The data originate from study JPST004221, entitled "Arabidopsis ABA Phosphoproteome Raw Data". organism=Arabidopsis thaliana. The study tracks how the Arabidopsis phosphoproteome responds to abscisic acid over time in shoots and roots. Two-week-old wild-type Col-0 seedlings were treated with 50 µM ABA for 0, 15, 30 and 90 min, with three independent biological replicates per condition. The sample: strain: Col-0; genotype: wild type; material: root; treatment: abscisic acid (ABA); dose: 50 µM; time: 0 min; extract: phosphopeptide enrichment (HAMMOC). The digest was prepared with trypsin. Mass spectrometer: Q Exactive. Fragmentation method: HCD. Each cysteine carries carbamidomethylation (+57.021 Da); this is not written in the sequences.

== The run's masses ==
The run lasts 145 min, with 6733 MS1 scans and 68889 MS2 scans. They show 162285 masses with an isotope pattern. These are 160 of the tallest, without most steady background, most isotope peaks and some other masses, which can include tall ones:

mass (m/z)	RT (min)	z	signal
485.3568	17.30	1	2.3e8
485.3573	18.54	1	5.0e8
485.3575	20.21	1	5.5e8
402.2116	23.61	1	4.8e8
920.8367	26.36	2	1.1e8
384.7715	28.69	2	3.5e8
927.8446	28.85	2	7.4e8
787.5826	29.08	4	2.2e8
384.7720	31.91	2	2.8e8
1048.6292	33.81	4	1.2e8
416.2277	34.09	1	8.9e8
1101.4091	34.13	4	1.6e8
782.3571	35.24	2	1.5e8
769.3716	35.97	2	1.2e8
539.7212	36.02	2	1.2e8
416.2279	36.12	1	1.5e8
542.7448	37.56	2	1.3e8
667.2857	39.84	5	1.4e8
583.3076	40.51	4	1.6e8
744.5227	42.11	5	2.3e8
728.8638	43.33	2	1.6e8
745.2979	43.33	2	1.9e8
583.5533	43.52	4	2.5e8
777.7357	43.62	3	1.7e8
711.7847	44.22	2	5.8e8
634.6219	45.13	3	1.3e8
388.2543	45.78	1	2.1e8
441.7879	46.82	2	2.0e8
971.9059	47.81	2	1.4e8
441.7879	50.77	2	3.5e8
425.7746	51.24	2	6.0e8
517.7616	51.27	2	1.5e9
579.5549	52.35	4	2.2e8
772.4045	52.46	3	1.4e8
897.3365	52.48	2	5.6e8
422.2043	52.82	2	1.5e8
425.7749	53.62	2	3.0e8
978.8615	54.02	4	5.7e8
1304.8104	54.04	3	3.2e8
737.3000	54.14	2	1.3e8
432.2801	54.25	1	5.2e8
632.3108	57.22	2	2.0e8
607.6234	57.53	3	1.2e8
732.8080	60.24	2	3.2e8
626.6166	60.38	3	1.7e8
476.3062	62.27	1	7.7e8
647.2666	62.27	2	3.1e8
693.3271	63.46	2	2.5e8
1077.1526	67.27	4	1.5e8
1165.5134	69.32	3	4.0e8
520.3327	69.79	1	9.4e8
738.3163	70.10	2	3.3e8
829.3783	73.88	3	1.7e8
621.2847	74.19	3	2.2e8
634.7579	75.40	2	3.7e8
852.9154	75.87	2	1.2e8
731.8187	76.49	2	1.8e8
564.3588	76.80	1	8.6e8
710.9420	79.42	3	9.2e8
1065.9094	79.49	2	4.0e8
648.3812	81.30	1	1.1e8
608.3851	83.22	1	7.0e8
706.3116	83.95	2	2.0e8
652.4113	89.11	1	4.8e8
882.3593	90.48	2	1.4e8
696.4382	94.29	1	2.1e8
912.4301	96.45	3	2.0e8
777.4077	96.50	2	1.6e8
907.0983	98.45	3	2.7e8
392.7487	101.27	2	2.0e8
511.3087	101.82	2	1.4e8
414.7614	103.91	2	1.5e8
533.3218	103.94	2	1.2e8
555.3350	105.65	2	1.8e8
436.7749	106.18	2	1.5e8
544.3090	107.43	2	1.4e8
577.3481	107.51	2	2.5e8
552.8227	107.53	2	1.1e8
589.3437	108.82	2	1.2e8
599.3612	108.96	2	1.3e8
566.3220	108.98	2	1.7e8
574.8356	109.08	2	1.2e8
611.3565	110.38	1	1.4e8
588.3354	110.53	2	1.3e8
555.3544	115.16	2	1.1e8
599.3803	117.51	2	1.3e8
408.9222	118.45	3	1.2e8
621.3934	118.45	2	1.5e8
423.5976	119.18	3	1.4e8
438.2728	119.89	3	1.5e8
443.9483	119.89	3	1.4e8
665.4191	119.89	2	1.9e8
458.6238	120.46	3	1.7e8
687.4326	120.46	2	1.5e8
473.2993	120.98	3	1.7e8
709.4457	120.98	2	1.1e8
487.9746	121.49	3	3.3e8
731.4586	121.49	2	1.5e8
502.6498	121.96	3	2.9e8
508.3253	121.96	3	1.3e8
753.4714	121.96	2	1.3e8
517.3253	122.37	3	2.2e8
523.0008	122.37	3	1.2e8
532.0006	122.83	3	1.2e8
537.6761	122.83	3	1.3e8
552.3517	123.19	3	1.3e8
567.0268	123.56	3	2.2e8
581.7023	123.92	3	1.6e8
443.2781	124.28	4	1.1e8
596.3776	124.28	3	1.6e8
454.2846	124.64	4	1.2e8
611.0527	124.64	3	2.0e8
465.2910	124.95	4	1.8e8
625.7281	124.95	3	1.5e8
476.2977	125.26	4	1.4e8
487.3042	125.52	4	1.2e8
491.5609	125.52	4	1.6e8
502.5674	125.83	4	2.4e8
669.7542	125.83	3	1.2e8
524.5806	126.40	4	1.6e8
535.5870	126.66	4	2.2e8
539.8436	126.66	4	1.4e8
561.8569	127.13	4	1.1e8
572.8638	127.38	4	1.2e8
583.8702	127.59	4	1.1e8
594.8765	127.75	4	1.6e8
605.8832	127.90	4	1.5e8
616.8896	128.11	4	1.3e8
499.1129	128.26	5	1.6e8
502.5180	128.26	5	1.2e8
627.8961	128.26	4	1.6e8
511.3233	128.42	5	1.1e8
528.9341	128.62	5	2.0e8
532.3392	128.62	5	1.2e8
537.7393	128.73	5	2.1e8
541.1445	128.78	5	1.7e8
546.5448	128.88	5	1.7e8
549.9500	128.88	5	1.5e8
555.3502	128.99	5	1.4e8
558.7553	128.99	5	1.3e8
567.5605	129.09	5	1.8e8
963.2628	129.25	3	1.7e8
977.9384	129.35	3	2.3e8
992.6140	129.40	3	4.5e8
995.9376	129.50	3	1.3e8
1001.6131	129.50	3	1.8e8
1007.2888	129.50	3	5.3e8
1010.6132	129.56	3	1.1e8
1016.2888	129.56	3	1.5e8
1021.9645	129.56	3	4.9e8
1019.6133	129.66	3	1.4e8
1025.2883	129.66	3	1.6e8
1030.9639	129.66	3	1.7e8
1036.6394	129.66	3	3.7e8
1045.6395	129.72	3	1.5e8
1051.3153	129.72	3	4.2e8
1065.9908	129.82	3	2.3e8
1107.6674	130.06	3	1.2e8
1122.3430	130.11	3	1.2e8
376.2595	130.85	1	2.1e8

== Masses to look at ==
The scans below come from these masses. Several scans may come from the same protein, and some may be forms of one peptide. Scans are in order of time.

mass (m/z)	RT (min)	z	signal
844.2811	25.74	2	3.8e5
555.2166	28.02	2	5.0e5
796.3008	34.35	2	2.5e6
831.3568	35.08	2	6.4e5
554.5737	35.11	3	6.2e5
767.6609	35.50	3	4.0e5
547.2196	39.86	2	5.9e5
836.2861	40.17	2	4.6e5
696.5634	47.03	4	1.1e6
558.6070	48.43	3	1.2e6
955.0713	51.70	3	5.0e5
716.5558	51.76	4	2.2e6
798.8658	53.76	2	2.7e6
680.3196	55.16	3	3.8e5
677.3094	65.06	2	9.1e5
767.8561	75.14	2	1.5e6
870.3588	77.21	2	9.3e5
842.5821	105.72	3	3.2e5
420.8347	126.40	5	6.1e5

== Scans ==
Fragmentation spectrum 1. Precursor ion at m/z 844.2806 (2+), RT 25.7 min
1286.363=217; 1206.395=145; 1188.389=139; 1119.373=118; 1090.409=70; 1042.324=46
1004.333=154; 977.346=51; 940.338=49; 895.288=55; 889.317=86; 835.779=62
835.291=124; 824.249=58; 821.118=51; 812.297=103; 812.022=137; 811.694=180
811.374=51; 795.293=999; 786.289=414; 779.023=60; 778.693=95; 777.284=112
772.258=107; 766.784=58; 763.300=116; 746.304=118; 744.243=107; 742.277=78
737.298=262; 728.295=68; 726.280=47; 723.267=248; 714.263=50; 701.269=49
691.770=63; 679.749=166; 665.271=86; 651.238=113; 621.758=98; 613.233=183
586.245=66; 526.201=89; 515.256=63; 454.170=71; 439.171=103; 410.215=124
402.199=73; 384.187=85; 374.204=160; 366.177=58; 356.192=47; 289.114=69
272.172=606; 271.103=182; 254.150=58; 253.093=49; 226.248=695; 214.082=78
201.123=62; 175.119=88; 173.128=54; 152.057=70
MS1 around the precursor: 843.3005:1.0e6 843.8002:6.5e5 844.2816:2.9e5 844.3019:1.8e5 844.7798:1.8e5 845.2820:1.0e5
Ion assignments: {"795.293": "precursor-H3PO4++", "272.172": "y(2)+", "723.267": "y(13)-H3PO4++", "1286.363": "y(10)+", "613.233": "y(5)+", "271.103": "b(4)-H2O+", "679.749": "y(12)-H3PO4++", "374.204": "a(5)+", "1004.333": "y(8)+", "1188.389": "y(10)-H3PO4+", "1119.373": "y(9)+", "651.238": "y(11)-H3PO4++", "772.258": "y(13)++", "439.171": "y(3)+", "526.201": "y(4)+", "175.119": "y(1)+", "889.317": "y(7)+", "384.187": "b(5)-H2O+", "214.082": "b(3)-H2O+", "742.277": "y(6)+", "402.199": "b(5)+", "289.114": "b(4)+", "586.245": "b(7)-H3PO4+", "515.256": "y(5)-H3PO4+", "835.779": "precursor-NH3++", "766.784": "y(14)-H3PO4++", "977.346": "b(10)-H3PO4+", "940.338": "y(8)-CH4SO+", "701.269": "b(8)-H3PO4+"}
First choice: GSSGIS[Phospho]DDM[Oxidation]ESSS[Phospho]PR, almost certain

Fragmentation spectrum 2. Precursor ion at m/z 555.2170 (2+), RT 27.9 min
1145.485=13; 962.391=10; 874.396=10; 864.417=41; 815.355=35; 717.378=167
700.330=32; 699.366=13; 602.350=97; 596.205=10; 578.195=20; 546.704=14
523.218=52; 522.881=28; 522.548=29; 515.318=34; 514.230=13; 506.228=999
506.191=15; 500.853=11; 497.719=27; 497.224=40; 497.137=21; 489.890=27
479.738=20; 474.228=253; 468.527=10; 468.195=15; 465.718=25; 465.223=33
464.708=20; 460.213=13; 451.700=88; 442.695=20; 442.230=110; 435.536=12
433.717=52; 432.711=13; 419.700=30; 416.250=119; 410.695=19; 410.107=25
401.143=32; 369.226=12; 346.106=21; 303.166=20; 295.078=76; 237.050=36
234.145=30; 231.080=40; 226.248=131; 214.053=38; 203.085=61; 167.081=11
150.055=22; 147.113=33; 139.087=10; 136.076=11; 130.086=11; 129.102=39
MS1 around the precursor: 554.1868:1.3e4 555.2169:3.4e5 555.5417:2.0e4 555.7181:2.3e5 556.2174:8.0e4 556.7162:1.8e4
Ion assignments: {"506.228": "precursor-H3PO4++", "717.378": "y(7)-H3PO4+", "416.250": "y(4)-H3PO4+", "602.350": "y(6)-H3PO4+", "295.078": "b(2)+", "523.218": "precursor-CH4SO++", "864.417": "y(8)-H3PO4+", "231.080": "b(2)-CH4SO+", "129.102": "y(1)-H2O+", "815.355": "y(7)+", "515.318": "y(5)-H3PO4+", "147.113": "y(1)+", "700.330": "y(6)+", "401.143": "y(3)+", "234.145": "y(2)+", "410.107": "b(3)+", "497.137": "b(4)+", "346.106": "b(3)-CH4SO+", "578.195": "b(5)-H2O+", "303.166": "y(3)-H3PO4+", "546.704": "precursor-NH3++", "514.230": "y(4)+", "432.711": "y(8)-H3PO4++", "130.086": "y(1)-NH3+", "962.391": "y(8)+", "596.205": "b(5)+"}
First choice: M[Oxidation]M[Oxidation]DSVLS[Phospho]SK, highly likely; alternatively M[Oxidation]M[Oxidation]DSVLSS[Phospho]K, less likely

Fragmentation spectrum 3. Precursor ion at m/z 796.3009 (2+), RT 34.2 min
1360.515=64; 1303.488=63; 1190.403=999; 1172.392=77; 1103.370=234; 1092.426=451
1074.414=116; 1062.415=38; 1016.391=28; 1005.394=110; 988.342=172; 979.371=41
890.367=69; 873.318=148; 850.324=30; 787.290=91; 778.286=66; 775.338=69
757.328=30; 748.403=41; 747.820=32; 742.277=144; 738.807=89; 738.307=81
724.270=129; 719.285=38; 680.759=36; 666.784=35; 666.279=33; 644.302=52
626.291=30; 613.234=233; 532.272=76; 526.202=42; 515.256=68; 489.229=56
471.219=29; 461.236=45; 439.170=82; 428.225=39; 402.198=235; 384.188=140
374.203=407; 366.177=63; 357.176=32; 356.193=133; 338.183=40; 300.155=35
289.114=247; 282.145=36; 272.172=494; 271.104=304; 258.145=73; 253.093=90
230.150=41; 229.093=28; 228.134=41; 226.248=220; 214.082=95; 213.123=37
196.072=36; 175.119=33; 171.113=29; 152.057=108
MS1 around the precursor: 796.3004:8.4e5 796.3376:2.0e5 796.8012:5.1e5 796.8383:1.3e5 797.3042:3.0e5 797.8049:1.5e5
Compared with scan 1, the neutral mass is about 95.96 Da lighter. Shared peaks include scan 1's b(4)+, b(5)+, y(1)+, y(2)+, y(3)+, y(4)+, y(5)+ and y(6)+. Moved by the same mass, divided by the ion's charge: that scan's y(10)+ to 1190.403, y(13)++ to 724.270.
Ion assignments: {"1190.403": "y(10)+", "272.172": "y(2)+", "1092.426": "y(10)-H3PO4+", "374.203": "a(5)+", "271.104": "b(4)-H2O+", "289.114": "b(4)+", "402.198": "b(5)+", "1103.370": "y(9)+", "613.234": "y(5)+", "988.342": "y(8)+", "873.318": "y(7)+", "742.277": "y(6)+", "384.188": "b(5)-H2O+", "724.270": "y(13)++", "1005.394": "y(9)-H3PO4+", "214.082": "b(3)-H2O+", "787.290": "precursor-H2O++", "439.170": "y(3)+", "1172.392": "y(10)-H2O+", "258.145": "internal-SGI", "890.367": "y(8)-H3PO4+", "775.338": "y(7)-H3PO4+", "515.256": "y(5)-H3PO4+", "1360.515": "y(12)+", "1303.488": "y(11)+", "489.229": "b(6)+", "644.302": "y(6)-H3PO4+", "461.236": "a(6)+", "526.202": "y(4)+", "979.371": "b(10)+", "428.225": "y(4)-H3PO4+", "719.285": "b(8)+", "680.759": "y(12)++", "175.119": "y(1)+", "850.324": "b(9)+", "471.219": "b(6)-H2O+", "171.113": "internal-GI"}
First choice: GSSGISDDMESSS[Phospho]PR, almost certain

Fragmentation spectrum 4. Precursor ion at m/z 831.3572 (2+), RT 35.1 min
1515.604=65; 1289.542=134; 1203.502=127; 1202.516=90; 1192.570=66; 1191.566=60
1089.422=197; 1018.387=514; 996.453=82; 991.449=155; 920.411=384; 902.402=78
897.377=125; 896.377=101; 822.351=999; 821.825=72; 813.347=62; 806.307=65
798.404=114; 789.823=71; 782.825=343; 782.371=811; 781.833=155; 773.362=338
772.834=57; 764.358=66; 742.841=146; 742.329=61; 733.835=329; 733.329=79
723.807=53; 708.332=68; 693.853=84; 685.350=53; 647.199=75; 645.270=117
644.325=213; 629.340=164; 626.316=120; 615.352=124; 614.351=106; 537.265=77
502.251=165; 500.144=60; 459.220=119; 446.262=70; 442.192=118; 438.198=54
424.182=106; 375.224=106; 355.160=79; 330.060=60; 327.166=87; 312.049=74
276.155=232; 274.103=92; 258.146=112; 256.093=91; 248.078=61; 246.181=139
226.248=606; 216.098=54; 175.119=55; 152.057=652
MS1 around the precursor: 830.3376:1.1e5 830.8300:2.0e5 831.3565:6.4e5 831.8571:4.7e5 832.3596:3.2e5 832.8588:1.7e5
Ion assignments: {"822.351": "precursor-H2O++", "782.371": "precursor-H3PO4++", "1018.387": "y(8)+", "920.411": "y(8)-H3PO4+", "276.155": "y(2)+", "644.325": "b(7)+", "1089.422": "y(9)+", "502.251": "y(4)+", "991.449": "y(9)-H3PO4+", "1289.542": "y(11)+", "626.316": "b(7)-H2O+", "442.192": "b(5)-H2O+", "645.270": "y(11)++", "258.146": "y(2)-H2O+", "274.103": "b(3)+", "256.093": "b(3)-H2O+", "1202.516": "y(10)+", "355.160": "b(4)-H2O+", "708.332": "y(6)-H3PO4+", "1192.570": "y(11)-H3PO4+ 13C", "1515.604": "b(14)+", "806.307": "y(6)+", "1191.566": "y(11)-H3PO4+"}
First choice: EGSVSLAPDHS[Phospho]PEEK, almost certain

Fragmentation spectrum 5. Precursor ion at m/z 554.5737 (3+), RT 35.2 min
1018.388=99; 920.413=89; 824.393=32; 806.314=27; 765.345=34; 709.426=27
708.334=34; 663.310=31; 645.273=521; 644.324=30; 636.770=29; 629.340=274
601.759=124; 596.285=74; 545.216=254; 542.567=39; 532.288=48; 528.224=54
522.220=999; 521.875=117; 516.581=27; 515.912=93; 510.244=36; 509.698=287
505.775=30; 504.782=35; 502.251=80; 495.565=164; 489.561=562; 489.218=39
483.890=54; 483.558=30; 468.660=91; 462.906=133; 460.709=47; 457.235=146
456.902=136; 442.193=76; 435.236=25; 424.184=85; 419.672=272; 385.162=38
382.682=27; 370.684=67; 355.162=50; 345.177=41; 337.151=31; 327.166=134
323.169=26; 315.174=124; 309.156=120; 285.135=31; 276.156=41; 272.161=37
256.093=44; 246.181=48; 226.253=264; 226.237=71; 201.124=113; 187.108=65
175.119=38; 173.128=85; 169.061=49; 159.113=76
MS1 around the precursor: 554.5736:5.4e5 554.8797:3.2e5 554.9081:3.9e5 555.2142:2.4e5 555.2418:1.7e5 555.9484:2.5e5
The same neutral mass as scan 4, at another charge and at about the same time. The peaks in common include that scan's b(7)+, y(2)+, y(4)+, y(6)+, y(8)+ and y(11)++.
Ion assignments: {"645.273": "y(11)++", "509.698": "y(8)++", "545.216": "y(9)++", "601.759": "y(10)++", "1018.388": "y(8)+", "920.413": "y(8)-H3PO4+", "502.251": "y(4)+", "442.193": "b(5)-H2O+", "596.285": "y(11)-H3PO4++", "355.162": "b(4)-H2O+", "169.061": "b(2)-H2O+", "460.709": "y(8)-H3PO4++", "256.093": "b(3)-H2O+", "276.156": "y(2)+", "272.161": "internal-SLA", "708.334": "y(6)-H3PO4+", "644.324": "b(7)+", "806.314": "y(6)+"}
First choice: EGSVSLAPDHS[Phospho]PEEK, almost certain

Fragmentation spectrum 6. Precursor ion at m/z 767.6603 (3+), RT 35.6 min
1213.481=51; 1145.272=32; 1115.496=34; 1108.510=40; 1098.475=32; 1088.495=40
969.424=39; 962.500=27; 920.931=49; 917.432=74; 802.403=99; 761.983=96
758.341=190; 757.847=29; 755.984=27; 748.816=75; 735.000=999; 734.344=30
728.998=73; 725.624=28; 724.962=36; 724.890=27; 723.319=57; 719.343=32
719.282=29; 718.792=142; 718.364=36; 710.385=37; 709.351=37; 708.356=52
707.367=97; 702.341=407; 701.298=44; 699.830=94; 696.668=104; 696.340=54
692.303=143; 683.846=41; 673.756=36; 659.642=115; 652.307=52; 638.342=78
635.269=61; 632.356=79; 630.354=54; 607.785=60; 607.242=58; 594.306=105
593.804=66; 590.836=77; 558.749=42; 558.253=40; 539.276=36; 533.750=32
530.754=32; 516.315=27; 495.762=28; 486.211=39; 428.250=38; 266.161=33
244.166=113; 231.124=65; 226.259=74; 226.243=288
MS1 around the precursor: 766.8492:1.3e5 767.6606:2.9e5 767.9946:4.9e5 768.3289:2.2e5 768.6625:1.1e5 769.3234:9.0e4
Ion assignments: {"735.000": "precursor-H3PO4+++", "244.166": "y(2)+", "802.403": "y(8)+", "707.367": "b(6)-H3PO4+", "761.983": "precursor-NH3+++", "699.830": "y(14)-H3PO4++", "638.342": "b(5)+", "748.816": "y(14)++", "917.432": "y(9)+", "607.785": "y(12)-H3PO4++", "607.242": "y(11)++", "630.354": "y(6)+", "1213.481": "y(11)+", "701.298": "b(12)-H3PO4++", "558.749": "y(11)-H3PO4++ 13C", "558.253": "y(11)-H3PO4++", "1088.495": "b(9)+", "486.211": "b(8)-H2O++", "969.424": "y(18)-H3PO4++", "539.276": "b(4)+", "724.962": "y(19)+++", "1115.496": "y(11)-H3PO4+", "266.161": "b(2)+", "495.762": "b(9)-H3PO4++", "516.315": "y(5)+"}
First choice: KHCIVS[Phospho]PSVS[Phospho]EDGDNGSKPK, almost certain

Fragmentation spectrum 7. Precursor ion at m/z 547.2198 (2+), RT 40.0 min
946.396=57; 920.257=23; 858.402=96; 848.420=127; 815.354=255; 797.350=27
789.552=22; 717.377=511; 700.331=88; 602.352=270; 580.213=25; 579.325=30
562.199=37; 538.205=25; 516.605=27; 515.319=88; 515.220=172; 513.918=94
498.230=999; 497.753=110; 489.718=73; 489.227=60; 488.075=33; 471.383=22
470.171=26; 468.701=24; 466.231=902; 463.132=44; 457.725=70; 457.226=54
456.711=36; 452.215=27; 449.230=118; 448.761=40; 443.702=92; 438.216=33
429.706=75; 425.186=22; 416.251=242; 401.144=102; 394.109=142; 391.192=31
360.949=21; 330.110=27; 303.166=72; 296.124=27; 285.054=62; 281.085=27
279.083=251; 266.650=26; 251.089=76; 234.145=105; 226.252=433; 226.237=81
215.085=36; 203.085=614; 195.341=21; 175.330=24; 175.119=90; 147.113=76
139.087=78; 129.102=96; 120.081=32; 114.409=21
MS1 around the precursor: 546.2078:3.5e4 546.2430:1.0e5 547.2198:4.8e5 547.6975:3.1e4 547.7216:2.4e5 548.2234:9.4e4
Against scan 2, the neutral mass is about 15.99 Da lighter. Recurring here: that scan's y(1)+, y(2)+, y(3)+, y(6)+ and y(7)+. Moved by the same mass: scan 2's b(2)+ to 279.083, b(3)+ to 394.109, b(5)+ to 580.213, y(8)+ to 946.396.
Ion assignments: {"498.230": "precursor-H3PO4++", "717.377": "y(7)-H3PO4+", "602.352": "y(6)-H3PO4+", "815.354": "y(7)+", "279.083": "b(2)+", "416.251": "y(4)-H3PO4+", "515.220": "precursor-CH4SO++", "394.109": "b(3)+", "848.420": "y(8)-H3PO4+", "234.145": "y(2)+", "401.144": "y(3)+", "129.102": "y(1)-H2O+", "700.331": "y(6)+", "515.319": "y(5)-H3PO4+", "147.113": "y(1)+", "251.089": "a(2)+", "303.166": "y(3)-H3PO4+", "946.396": "y(8)+", "463.132": "b(4)-H2O+", "562.199": "b(5)-H2O+", "215.085": "b(2)-CH4SO+", "330.110": "b(3)-CH4SO+", "797.350": "y(7)-H2O+", "580.213": "b(5)+"}
First choice: M[Oxidation]MDSVLS[Phospho]SK, highly likely

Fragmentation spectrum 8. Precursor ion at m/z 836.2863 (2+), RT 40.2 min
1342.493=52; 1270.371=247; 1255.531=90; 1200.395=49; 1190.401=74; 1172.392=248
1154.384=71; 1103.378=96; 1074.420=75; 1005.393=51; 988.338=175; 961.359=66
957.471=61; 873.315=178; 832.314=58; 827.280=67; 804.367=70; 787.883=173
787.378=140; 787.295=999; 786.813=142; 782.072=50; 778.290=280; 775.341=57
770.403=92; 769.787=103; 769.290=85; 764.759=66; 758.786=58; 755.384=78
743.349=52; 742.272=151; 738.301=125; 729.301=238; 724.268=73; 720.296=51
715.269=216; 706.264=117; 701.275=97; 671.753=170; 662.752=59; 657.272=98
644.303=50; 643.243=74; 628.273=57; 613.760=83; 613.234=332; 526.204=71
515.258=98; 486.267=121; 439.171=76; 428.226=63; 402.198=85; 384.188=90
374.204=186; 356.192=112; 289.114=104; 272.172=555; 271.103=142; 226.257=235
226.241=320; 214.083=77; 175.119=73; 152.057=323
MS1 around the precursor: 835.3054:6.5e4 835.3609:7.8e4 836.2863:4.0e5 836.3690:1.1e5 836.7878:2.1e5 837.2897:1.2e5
Against scan 3, this peptide measures about 79.97 Da heavier. The peaks in common include that scan's y(2)+, y(3)+, y(4)+, y(5)+, y(6)+, y(7)+, y(8)+ and y(9)+. Moved by the same mass: scan 3's y(10)+ to 1270.371.
Ion assignments: {"787.295": "precursor-H3PO4++", "272.172": "y(2)+", "613.234": "y(5)+", "1172.392": "y(10)-H3PO4+", "1270.371": "y(10)+", "715.269": "y(13)-H3PO4++", "374.204": "a(5)+", "873.315": "y(7)+", "988.338": "y(8)+", "671.753": "y(12)-H3PO4++", "742.272": "y(6)+", "271.103": "b(4)-H2O+", "289.114": "b(4)+", "515.258": "y(5)-H3PO4+", "701.275": "b(8)-H3PO4+", "1103.378": "y(9)+", "384.188": "b(5)-H2O+", "402.198": "b(5)+", "214.083": "b(3)-H2O+", "439.171": "y(3)+", "643.243": "y(11)-H3PO4++", "724.268": "y(6)-H2O+", "175.119": "y(1)+", "526.204": "y(4)+", "827.280": "precursor-H2O++", "961.359": "b(10)-H3PO4+", "428.226": "y(4)-H3PO4+", "758.786": "y(14)-H3PO4++", "832.314": "b(9)-H3PO4+", "775.341": "y(7)-H3PO4+", "1342.493": "y(12)-H3PO4+", "1005.393": "y(9)-H3PO4+", "644.303": "y(6)-H3PO4+"}
First choice: GSSGIS[Phospho]DDMESSS[Phospho]PR, almost certain

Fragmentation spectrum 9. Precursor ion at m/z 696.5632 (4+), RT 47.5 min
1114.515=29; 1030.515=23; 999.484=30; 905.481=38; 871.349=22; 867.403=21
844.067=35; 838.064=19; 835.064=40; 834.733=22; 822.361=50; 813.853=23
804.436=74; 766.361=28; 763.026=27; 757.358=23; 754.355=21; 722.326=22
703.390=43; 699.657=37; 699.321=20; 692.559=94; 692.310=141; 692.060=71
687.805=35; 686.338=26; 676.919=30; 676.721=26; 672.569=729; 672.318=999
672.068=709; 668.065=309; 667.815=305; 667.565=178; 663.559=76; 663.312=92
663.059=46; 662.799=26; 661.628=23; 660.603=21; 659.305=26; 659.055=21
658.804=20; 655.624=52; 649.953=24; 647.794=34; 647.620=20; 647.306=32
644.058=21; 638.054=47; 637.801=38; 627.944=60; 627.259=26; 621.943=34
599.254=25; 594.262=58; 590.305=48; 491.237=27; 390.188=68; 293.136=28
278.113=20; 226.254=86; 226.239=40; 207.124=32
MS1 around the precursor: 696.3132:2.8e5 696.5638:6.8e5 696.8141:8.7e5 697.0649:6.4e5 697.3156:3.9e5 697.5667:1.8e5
Ion assignments: {"672.318": "precursor-H3PO4++++ 13C", "672.569": "precursor-H3PO4++++ 13C2", "672.068": "precursor-H3PO4++++", "692.310": "precursor-NH3++++", "692.559": "precursor-NH3++++ 13C", "804.436": "y(7)+", "692.060": "precursor-H2O++++", "390.188": "y(3)+", "822.361": "b(15)-H3PO4++", "590.305": "y(5)+", "703.390": "y(6)+", "835.064": "y(22)+++ 13C", "905.481": "y(8)+", "293.136": "y(2)+", "763.026": "y(20)+++", "491.237": "y(4)+", "686.338": "y(12)++", "834.733": "y(22)+++", "722.326": "b(13)-H3PO4++", "871.349": "b(15)++", "660.603": "b(17)+++"}
First choice: NS[Phospho]SKDDADRETLEAEHTTLVTPHH, about even; alternatively NSS[Phospho]KDDADRETLEAEHTTLVTPHH, less likely; alternatively NSSKDDADRET[Phospho]LEAEHTTLVTPHH, less likely

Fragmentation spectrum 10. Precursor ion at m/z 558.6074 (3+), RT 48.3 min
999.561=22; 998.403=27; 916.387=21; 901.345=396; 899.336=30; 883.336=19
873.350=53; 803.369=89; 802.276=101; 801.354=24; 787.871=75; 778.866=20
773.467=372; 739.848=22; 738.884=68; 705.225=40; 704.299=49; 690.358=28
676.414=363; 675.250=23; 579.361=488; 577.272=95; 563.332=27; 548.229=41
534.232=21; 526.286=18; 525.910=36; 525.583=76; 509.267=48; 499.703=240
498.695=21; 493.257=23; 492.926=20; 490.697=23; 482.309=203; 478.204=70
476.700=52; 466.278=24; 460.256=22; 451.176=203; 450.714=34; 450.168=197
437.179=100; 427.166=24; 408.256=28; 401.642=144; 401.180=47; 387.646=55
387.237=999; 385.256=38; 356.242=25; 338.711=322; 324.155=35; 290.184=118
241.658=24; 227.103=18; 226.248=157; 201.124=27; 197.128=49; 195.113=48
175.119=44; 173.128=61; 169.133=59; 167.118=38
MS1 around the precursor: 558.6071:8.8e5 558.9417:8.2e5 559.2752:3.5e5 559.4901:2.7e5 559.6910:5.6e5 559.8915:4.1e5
Ion assignments: {"387.237": "y(7)++", "579.361": "y(5)+", "901.345": "b(8)+", "773.467": "y(7)+", "676.414": "y(6)+", "338.711": "y(6)++", "499.703": "b(9)++", "482.309": "y(4)+", "451.176": "b(8)++", "290.184": "y(5)++", "577.272": "b(6)-H3PO4+", "803.369": "b(8)-H3PO4+", "525.583": "y(14)+++", "787.871": "y(14)++", "738.884": "y(14)-H3PO4++", "169.133": "a(2)+", "873.350": "a(8)+", "197.128": "b(2)+", "195.113": "internal-PP", "175.119": "y(1)+", "548.229": "b(10)++", "385.256": "y(3)+", "167.118": "internal-PP-CO", "324.155": "internal-PEP", "450.714": "b(9)-H3PO4++", "690.358": "y(13)-H3PO4++", "998.403": "b(9)+", "241.658": "y(4)++", "490.697": "b(9)-H2O++", "675.250": "b(6)+", "999.561": "y(9)+", "778.866": "y(14)-H2O++", "883.336": "b(8)-H2O+", "227.103": "internal-PE"}
First choice: VPSSHS[Phospho]PEPPPPPIR, about even; alternatively VPSS[Phospho]HSPEPPPPPIR, less likely; alternatively VPS[Phospho]SHSPEPPPPPIR, less likely

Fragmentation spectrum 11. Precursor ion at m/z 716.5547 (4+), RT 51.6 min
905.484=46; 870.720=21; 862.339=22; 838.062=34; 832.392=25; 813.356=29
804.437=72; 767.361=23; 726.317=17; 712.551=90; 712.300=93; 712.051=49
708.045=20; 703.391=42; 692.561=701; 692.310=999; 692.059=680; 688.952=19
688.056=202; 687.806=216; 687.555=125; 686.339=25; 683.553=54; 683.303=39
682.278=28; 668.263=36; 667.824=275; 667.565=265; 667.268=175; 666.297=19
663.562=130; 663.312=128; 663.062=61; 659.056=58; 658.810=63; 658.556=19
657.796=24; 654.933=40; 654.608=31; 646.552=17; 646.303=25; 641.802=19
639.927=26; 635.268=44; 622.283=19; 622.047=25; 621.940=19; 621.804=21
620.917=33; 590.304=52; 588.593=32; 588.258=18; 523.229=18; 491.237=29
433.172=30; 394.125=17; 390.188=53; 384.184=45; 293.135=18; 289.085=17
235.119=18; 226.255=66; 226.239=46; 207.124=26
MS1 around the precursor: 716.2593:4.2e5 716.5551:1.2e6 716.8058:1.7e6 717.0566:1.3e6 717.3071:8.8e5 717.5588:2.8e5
Ion assignments: {"692.310": "precursor-H3PO4++++ 13C", "692.561": "precursor-H3PO4++++ 13C2", "692.059": "precursor-H3PO4++++", "712.300": "precursor-NH3++++", "712.551": "precursor-NH3++++ 13C", "804.437": "y(7)+", "390.188": "y(3)+", "590.304": "y(5)+", "712.051": "precursor-H2O++++", "905.484": "y(8)+", "703.391": "y(6)+", "491.237": "y(4)+", "686.339": "y(12)++", "862.339": "b(15)-H3PO4++", "293.135": "y(2)+"}
First choice: NS[Phospho]SKDDADRET[Phospho]LEAEHTTLVTPHH, less likely; alternatively NS[Phospho]S[Phospho]KDDADRETLEAEHTTLVTPHH, less likely; alternatively NSS[Phospho]KDDADRET[Phospho]LEAEHTTLVTPHH, less likely

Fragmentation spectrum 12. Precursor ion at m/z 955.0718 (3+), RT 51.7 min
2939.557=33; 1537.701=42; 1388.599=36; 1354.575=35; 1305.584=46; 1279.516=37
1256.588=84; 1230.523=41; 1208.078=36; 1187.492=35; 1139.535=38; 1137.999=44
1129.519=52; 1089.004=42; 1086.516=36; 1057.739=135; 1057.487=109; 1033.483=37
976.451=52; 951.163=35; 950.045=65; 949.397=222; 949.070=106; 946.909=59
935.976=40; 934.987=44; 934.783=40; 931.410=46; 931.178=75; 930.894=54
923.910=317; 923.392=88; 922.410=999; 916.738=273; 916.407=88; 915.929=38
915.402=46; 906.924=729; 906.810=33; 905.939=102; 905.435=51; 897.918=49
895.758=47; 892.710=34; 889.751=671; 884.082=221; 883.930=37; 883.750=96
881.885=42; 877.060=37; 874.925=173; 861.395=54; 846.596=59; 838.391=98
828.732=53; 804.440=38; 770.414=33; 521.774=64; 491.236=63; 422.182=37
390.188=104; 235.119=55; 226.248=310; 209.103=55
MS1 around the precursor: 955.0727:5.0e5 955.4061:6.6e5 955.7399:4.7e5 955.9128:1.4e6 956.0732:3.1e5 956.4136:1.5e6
Ion assignments: {"922.410": "precursor-H3PO4+++", "949.397": "precursor-NH3+++", "949.070": "precursor-H2O+++", "390.188": "y(3)+", "521.774": "y(9)++", "491.236": "y(4)+", "1305.584": "b(23)-H3PO4++", "1137.999": "b(20)-H3PO4++", "935.976": "y(16)++", "804.440": "y(7)+", "1208.078": "y(21)++", "1086.516": "y(19)++", "1354.575": "b(23)++"}
First choice: NS[Phospho]S[Phospho]KDDADRETLEAEHTTLVTPHH, highly likely

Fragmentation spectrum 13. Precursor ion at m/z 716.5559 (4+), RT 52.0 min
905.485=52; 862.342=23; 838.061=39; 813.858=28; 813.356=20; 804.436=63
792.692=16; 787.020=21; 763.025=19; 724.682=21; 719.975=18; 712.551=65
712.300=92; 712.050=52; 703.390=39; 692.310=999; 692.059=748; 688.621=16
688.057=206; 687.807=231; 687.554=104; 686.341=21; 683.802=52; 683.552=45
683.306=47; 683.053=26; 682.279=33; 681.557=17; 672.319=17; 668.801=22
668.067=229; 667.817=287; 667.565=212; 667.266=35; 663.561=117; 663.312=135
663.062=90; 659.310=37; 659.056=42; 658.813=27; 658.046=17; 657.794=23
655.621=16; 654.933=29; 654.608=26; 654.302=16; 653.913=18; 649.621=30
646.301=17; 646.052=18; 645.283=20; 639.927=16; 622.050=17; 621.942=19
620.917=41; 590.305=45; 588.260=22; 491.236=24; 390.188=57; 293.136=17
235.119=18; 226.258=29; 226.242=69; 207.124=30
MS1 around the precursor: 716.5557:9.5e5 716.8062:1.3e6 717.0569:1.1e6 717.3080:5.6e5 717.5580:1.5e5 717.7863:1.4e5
Ion assignments: {"692.310": "precursor-H3PO4++++ 13C", "692.059": "precursor-H3PO4++++", "712.300": "precursor-NH3++++", "712.551": "precursor-NH3++++ 13C", "804.436": "y(7)+", "390.188": "y(3)+", "712.050": "precursor-H2O++++", "905.485": "y(8)+", "590.305": "y(5)+", "703.390": "y(6)+", "491.236": "y(4)+", "862.342": "b(15)-H3PO4++", "686.341": "y(12)++", "293.136": "y(2)+"}
First choice: NS[Phospho]SKDDADRET[Phospho]LEAEHTTLVTPHH, less likely; alternatively NS[Phospho]S[Phospho]KDDADRETLEAEHTTLVTPHH, less likely; alternatively NSS[Phospho]KDDADRET[Phospho]LEAEHTTLVTPHH, less likely

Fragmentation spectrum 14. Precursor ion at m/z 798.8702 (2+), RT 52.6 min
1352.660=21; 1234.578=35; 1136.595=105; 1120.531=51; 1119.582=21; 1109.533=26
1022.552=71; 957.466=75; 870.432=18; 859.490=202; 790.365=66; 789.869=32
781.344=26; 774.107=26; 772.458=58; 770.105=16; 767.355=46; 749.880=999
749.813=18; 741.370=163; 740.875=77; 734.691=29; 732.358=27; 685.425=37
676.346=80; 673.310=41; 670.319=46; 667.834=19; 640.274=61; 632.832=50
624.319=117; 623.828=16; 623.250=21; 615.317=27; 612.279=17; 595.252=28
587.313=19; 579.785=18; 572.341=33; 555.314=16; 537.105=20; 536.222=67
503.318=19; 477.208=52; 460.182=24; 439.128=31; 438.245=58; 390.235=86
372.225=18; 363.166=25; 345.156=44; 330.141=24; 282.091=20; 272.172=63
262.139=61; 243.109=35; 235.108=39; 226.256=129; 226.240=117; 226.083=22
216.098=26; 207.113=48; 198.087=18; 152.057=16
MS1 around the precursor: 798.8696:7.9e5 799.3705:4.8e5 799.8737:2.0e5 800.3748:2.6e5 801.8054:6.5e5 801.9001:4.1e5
Ion assignments: {"749.880": "precursor-H3PO4++", "859.490": "y(8)-H3PO4+", "1136.595": "y(10)-H3PO4+", "390.235": "y(3)+", "676.346": "y(12)-H3PO4++", "957.466": "y(8)+", "1022.552": "y(9)-H3PO4+", "790.365": "precursor-NH3++", "262.139": "y(2)+", "640.274": "b(5)+", "772.458": "y(7)-H3PO4+", "477.208": "b(4)+", "1120.531": "y(9)+", "632.832": "y(11)-H3PO4++", "207.113": "a(2)+", "670.319": "y(5)+", "345.156": "b(3)-H2O+", "673.310": "y(11)-NH3++", "235.108": "b(2)+", "685.425": "y(6)-H3PO4+", "1234.578": "y(10)+", "243.109": "internal-QN", "572.341": "y(5)-H3PO4+", "789.869": "precursor-H2O++", "216.098": "internal-SQ", "1109.533": "b(10)-H3PO4+", "363.166": "b(3)+", "460.182": "b(4)-NH3+", "330.141": "internal-SQN", "1352.660": "b(12)-H3PO4+", "623.250": "b(5)-NH3+", "503.318": "y(4)+", "372.225": "y(3)-H2O+", "198.087": "internal-SQ-H2O", "870.432": "y(7)+", "612.279": "a(5)+"}
First choice: FSQNYSSLS[Phospho]IKDK, almost certain

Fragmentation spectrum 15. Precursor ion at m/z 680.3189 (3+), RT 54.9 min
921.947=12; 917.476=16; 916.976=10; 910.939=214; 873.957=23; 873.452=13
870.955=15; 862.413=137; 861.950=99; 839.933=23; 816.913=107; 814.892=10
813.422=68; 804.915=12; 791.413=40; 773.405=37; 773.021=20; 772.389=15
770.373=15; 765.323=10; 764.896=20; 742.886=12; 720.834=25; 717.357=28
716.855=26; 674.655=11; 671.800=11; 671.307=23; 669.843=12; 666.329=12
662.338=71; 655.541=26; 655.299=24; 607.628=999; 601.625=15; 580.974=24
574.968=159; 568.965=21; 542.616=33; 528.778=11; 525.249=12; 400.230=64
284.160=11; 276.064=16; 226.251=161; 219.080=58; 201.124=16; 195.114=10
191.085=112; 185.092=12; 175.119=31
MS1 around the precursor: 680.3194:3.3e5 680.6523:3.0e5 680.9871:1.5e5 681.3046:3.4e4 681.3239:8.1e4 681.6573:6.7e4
Ion assignments: {"607.628": "y(15)+++", "910.939": "y(15)++", "862.413": "y(14)++", "191.085": "a(2)+", "861.950": "y(15)-H3PO4++", "813.422": "y(14)-H3PO4++", "400.230": "y(3)+", "219.080": "b(2)+", "175.119": "y(1)+", "720.834": "y(11)++", "671.307": "y(10)++", "764.896": "y(13)-H3PO4++", "770.373": "y(12)++", "525.249": "y(8)++", "284.160": "internal-PSV", "765.323": "y(6)+"}
First choice: SMPPSVVYEQRPTS[Phospho]PQR, highly likely; alternatively SMPPSVVYEQRPT[Phospho]SPQR, less likely

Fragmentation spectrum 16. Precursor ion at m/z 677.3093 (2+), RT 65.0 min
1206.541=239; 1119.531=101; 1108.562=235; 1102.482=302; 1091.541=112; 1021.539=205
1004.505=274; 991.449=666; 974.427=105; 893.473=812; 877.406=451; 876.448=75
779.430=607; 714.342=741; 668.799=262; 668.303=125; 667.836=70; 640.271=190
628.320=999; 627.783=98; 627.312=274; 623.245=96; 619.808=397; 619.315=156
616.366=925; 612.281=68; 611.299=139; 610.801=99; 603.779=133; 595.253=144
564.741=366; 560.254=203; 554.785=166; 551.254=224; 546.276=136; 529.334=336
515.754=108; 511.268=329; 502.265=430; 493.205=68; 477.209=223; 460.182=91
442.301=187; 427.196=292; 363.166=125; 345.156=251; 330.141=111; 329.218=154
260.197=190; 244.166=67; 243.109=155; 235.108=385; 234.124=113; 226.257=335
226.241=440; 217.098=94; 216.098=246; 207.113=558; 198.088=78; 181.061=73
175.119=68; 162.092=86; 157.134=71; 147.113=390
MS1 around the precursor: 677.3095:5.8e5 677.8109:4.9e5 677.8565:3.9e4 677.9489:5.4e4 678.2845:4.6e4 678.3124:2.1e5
Relative to scan 14, this peptide measures about 243.12 Da lighter. Shared peaks include scan 14's b(2)+, b(3)+, b(4)+ and b(5)+. Shifted by that mass: that scan's y(3)+ to 147.113 (y(1)+ here), y(4)+ to 260.197 (y(2)+ here), y(5)+ to 427.196 (y(3)+ here), y(7)+ to 627.312 (y(5)+ here), y(8)+ to 714.342 (y(6)+ here).
Ion assignments: {"628.320": "precursor-H3PO4++", "616.366": "y(6)-H3PO4+", "893.473": "y(8)-H3PO4+", "714.342": "y(6)+", "991.449": "y(8)+", "779.430": "y(7)-H3PO4+", "207.113": "a(2)+", "877.406": "y(7)+", "147.113": "y(1)+", "235.108": "b(2)+", "529.334": "y(5)-H3PO4+", "511.268": "y(9)-H3PO4++", "1102.482": "y(9)-NH3+", "427.196": "y(3)+", "627.312": "y(5)+", "668.799": "precursor-NH3++", "345.156": "b(3)-H2O+", "216.098": "internal-SQ", "1206.541": "y(10)+", "1108.562": "y(10)-H3PO4+", "551.254": "y(9)-H2O++", "477.209": "b(4)+", "1021.539": "y(9)-H3PO4+", "560.254": "y(9)++", "640.271": "b(5)+", "260.197": "y(2)+", "442.301": "y(4)-H3PO4+", "554.785": "y(10)-H3PO4++", "243.109": "internal-QN", "329.218": "y(3)-H3PO4+", "603.779": "y(10)++", "363.166": "b(3)+", "668.303": "precursor-H2O++", "330.141": "internal-SQN", "974.427": "y(8)-NH3+", "623.245": "b(5)-NH3+", "217.098": "b(2)-H2O+", "460.182": "b(4)-NH3+", "198.088": "internal-SQ-H2O", "612.281": "a(5)+", "493.205": "internal-SQNY"}
First choice: FSQNYSSLS[Phospho]IK, almost certain

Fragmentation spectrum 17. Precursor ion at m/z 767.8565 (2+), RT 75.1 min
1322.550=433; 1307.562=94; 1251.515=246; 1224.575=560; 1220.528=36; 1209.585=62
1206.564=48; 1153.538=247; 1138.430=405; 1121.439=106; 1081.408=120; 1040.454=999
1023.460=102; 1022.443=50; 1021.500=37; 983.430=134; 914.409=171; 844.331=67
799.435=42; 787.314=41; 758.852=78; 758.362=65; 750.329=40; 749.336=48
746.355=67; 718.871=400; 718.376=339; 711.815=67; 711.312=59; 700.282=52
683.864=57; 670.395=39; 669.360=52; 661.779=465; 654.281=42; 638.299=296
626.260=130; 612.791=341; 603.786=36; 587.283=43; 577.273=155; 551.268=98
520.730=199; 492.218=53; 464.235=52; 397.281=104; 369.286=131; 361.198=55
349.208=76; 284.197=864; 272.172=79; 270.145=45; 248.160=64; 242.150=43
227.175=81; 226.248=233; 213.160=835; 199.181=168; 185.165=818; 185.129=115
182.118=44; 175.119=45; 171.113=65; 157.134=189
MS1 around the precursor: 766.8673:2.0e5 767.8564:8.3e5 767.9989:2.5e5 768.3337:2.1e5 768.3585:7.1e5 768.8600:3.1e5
Ion assignments: {"1040.454": "y(10)-H3PO4+", "284.197": "b(3)+", "213.160": "b(2)+", "185.165": "a(2)+", "1224.575": "y(12)-H3PO4+", "661.779": "y(12)++", "1322.550": "y(12)+", "1138.430": "y(10)+", "718.871": "precursor-H3PO4++", "612.791": "y(12)-H3PO4++", "638.299": "y(6)+", "1153.538": "y(11)-H3PO4+", "1251.515": "y(11)+", "520.730": "y(10)-H3PO4++", "157.134": "internal-AL-CO", "914.409": "y(8)+", "577.273": "y(11)-H3PO4++", "983.430": "y(9)-H3PO4+", "369.286": "a(4)+", "626.260": "y(11)++", "1081.408": "y(9)+", "185.129": "internal-AL", "397.281": "b(4)+", "551.268": "y(5)+", "758.852": "precursor-H2O++", "349.208": "y(3)+", "711.815": "y(13)++ 13C", "171.113": "internal-VA", "248.160": "y(2)+", "711.312": "y(13)++", "492.218": "y(9)-H3PO4++", "464.235": "y(4)+", "749.336": "y(7)-H2O+", "242.150": "internal-ALG", "799.435": "b(8)-H3PO4+", "670.395": "b(7)-H3PO4+"}
First choice: IVALGS[Phospho]FESSDTTK, almost certain

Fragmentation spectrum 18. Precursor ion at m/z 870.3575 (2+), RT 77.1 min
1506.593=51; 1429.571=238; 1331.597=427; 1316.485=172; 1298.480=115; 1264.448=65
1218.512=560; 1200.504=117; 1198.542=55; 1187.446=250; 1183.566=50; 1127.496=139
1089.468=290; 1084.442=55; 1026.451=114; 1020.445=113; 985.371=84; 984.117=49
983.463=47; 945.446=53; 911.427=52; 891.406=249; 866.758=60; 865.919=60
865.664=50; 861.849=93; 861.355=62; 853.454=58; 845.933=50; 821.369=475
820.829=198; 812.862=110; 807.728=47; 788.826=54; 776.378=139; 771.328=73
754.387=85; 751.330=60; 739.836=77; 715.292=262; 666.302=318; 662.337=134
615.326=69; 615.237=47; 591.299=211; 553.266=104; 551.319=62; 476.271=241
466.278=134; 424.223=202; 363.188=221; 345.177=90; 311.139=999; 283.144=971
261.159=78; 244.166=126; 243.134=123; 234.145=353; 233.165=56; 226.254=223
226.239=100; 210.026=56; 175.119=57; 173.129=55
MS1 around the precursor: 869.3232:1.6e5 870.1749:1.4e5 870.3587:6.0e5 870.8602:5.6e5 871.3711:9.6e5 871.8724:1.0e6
Ion assignments: {"311.139": "b(2)+", "283.144": "a(2)+", "1218.512": "y(11)-H3PO4+", "821.369": "precursor-H3PO4++", "1331.597": "y(12)-H3PO4+", "234.145": "y(2)+", "666.302": "y(12)-H3PO4++", "1089.468": "y(10)-H3PO4+", "715.292": "y(12)++", "1187.446": "y(10)+", "891.406": "y(8)+", "476.271": "y(4)+", "1429.571": "y(12)+", "363.188": "y(3)+", "591.299": "y(5)+", "424.223": "b(3)+", "1316.485": "y(11)+", "776.378": "y(7)+", "662.337": "y(6)+", "243.134": "internal-LE", "1298.480": "y(11)-H2O+", "1020.445": "y(9)+", "553.266": "b(4)+", "861.849": "precursor-NH3++", "345.177": "y(3)-H2O+", "261.159": "internal-FL", "739.836": "y(13)-H3PO4++", "1264.448": "b(10)+", "861.355": "precursor-H2O++", "751.330": "b(6)-H3PO4+", "233.165": "internal-FL-CO", "788.826": "y(13)++"}
First choice: YFLES[Phospho]EDNADLESK, almost certain

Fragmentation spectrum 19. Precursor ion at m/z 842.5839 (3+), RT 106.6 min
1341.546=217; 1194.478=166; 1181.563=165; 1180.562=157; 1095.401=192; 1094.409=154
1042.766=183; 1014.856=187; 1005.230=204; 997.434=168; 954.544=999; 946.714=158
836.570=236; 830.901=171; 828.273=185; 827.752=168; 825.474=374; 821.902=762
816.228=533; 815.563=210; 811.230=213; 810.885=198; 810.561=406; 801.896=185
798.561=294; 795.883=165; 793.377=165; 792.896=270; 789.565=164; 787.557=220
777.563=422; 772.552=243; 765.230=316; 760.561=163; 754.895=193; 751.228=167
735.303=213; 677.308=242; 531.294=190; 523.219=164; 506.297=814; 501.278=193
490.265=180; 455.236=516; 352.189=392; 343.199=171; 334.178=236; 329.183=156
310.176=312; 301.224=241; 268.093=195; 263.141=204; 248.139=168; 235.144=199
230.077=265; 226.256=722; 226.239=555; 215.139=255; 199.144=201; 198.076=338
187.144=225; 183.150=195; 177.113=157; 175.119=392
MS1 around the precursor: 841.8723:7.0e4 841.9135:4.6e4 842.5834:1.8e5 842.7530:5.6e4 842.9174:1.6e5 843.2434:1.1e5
Ion assignments: no ion series assigned
First choice: none found

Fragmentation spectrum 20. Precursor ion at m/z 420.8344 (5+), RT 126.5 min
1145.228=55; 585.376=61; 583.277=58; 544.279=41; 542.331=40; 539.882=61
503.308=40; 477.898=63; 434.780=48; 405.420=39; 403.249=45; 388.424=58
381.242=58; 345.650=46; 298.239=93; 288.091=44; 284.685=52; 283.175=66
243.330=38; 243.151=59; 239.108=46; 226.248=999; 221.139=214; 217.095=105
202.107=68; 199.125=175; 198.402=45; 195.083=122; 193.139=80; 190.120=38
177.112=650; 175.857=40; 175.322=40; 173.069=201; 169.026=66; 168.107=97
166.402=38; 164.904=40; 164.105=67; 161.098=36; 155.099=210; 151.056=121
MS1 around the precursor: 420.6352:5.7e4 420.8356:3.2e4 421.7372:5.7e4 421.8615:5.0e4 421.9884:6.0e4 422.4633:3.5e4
Ion assignments: no ion series assigned
First choice: none found

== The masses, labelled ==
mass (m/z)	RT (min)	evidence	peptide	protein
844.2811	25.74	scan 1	GSSGIS[Phospho]DDM[Oxidation]ESSS[Phospho]PR	VPS39
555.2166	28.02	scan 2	M[Oxidation]M[Oxidation]DSVLS[Phospho]SK (site uncertain)	VPS39
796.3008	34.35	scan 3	GSSGISDDMESSS[Phospho]PR	VPS39
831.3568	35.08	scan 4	EGSVSLAPDHS[Phospho]PEEK	T32E8.13
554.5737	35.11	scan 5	EGSVSLAPDHS[Phospho]PEEK	T32E8.13
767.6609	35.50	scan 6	KHCIVS[Phospho]PSVS[Phospho]EDGDNGSKPK	T32E8.13
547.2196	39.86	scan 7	M[Oxidation]MDSVLS[Phospho]SK	VPS39
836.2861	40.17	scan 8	GSSGIS[Phospho]DDMESSS[Phospho]PR	VPS39
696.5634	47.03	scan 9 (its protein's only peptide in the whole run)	NS[Phospho]SKDDADRETLEAEHTTLVTPHH (site uncertain)	hypothetical protein (A0A654ESQ2) (rests on one peptide)
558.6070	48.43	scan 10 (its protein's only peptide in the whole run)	VPSSHS[Phospho]PEPPPPPIR (site uncertain)	BZIP domain class transcription factor (DUF630 and DUF632) (Q56W45) (rests on one peptide)
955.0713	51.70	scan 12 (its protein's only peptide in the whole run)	NS[Phospho]S[Phospho]KDDADRETLEAEHTTLVTPHH	hypothetical protein (A0A654ESQ2) (rests on one peptide)
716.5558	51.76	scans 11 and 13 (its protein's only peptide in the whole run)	NS[Phospho]SKDDADRET[Phospho]LEAEHTTLVTPHH (site uncertain)	hypothetical protein (A0A654ESQ2) (rests on one peptide)
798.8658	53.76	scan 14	FSQNYSSLS[Phospho]IKDK	hypothetical protein (A0A7G2FLR5)
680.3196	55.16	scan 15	SMPPSVVYEQRPTS[Phospho]PQR (site uncertain)	DNA-directed RNA polymerase subunit beta, putative (DUF630 and DUF632) (F4JMA6)
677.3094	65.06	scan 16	FSQNYSSLS[Phospho]IK	hypothetical protein (A0A7G2FLR5)
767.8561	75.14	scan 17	IVALGS[Phospho]FESSDTTK	VPS39
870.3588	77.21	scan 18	YFLES[Phospho]EDNADLESK	VPS39
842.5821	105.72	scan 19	unassigned	-
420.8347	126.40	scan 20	unassigned	-

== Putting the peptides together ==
- Scans 1, 2, 3, 7, 8, 17 and 18: 4 peptides of Vacuolar sorting protein 39 (VPS39, Q8L5Y0). These scans cover residues 401-429 and 801-823 of its 1000 residues.
- Scans 4, 5 and 6: 2 peptides of Putative phorbol ester / diacylglycerol binding protein; 61157-67783 (T32E8.13, Q9CA14). These scans cover residues 718-732 and 1374-1393 of its 1506 residues.
- Scans 14 and 16: 2 peptides of hypothetical protein (AT9943_LOCUS23077, A0A7G2FLR5). These scans cover residues 913-925 of its 1201 residues.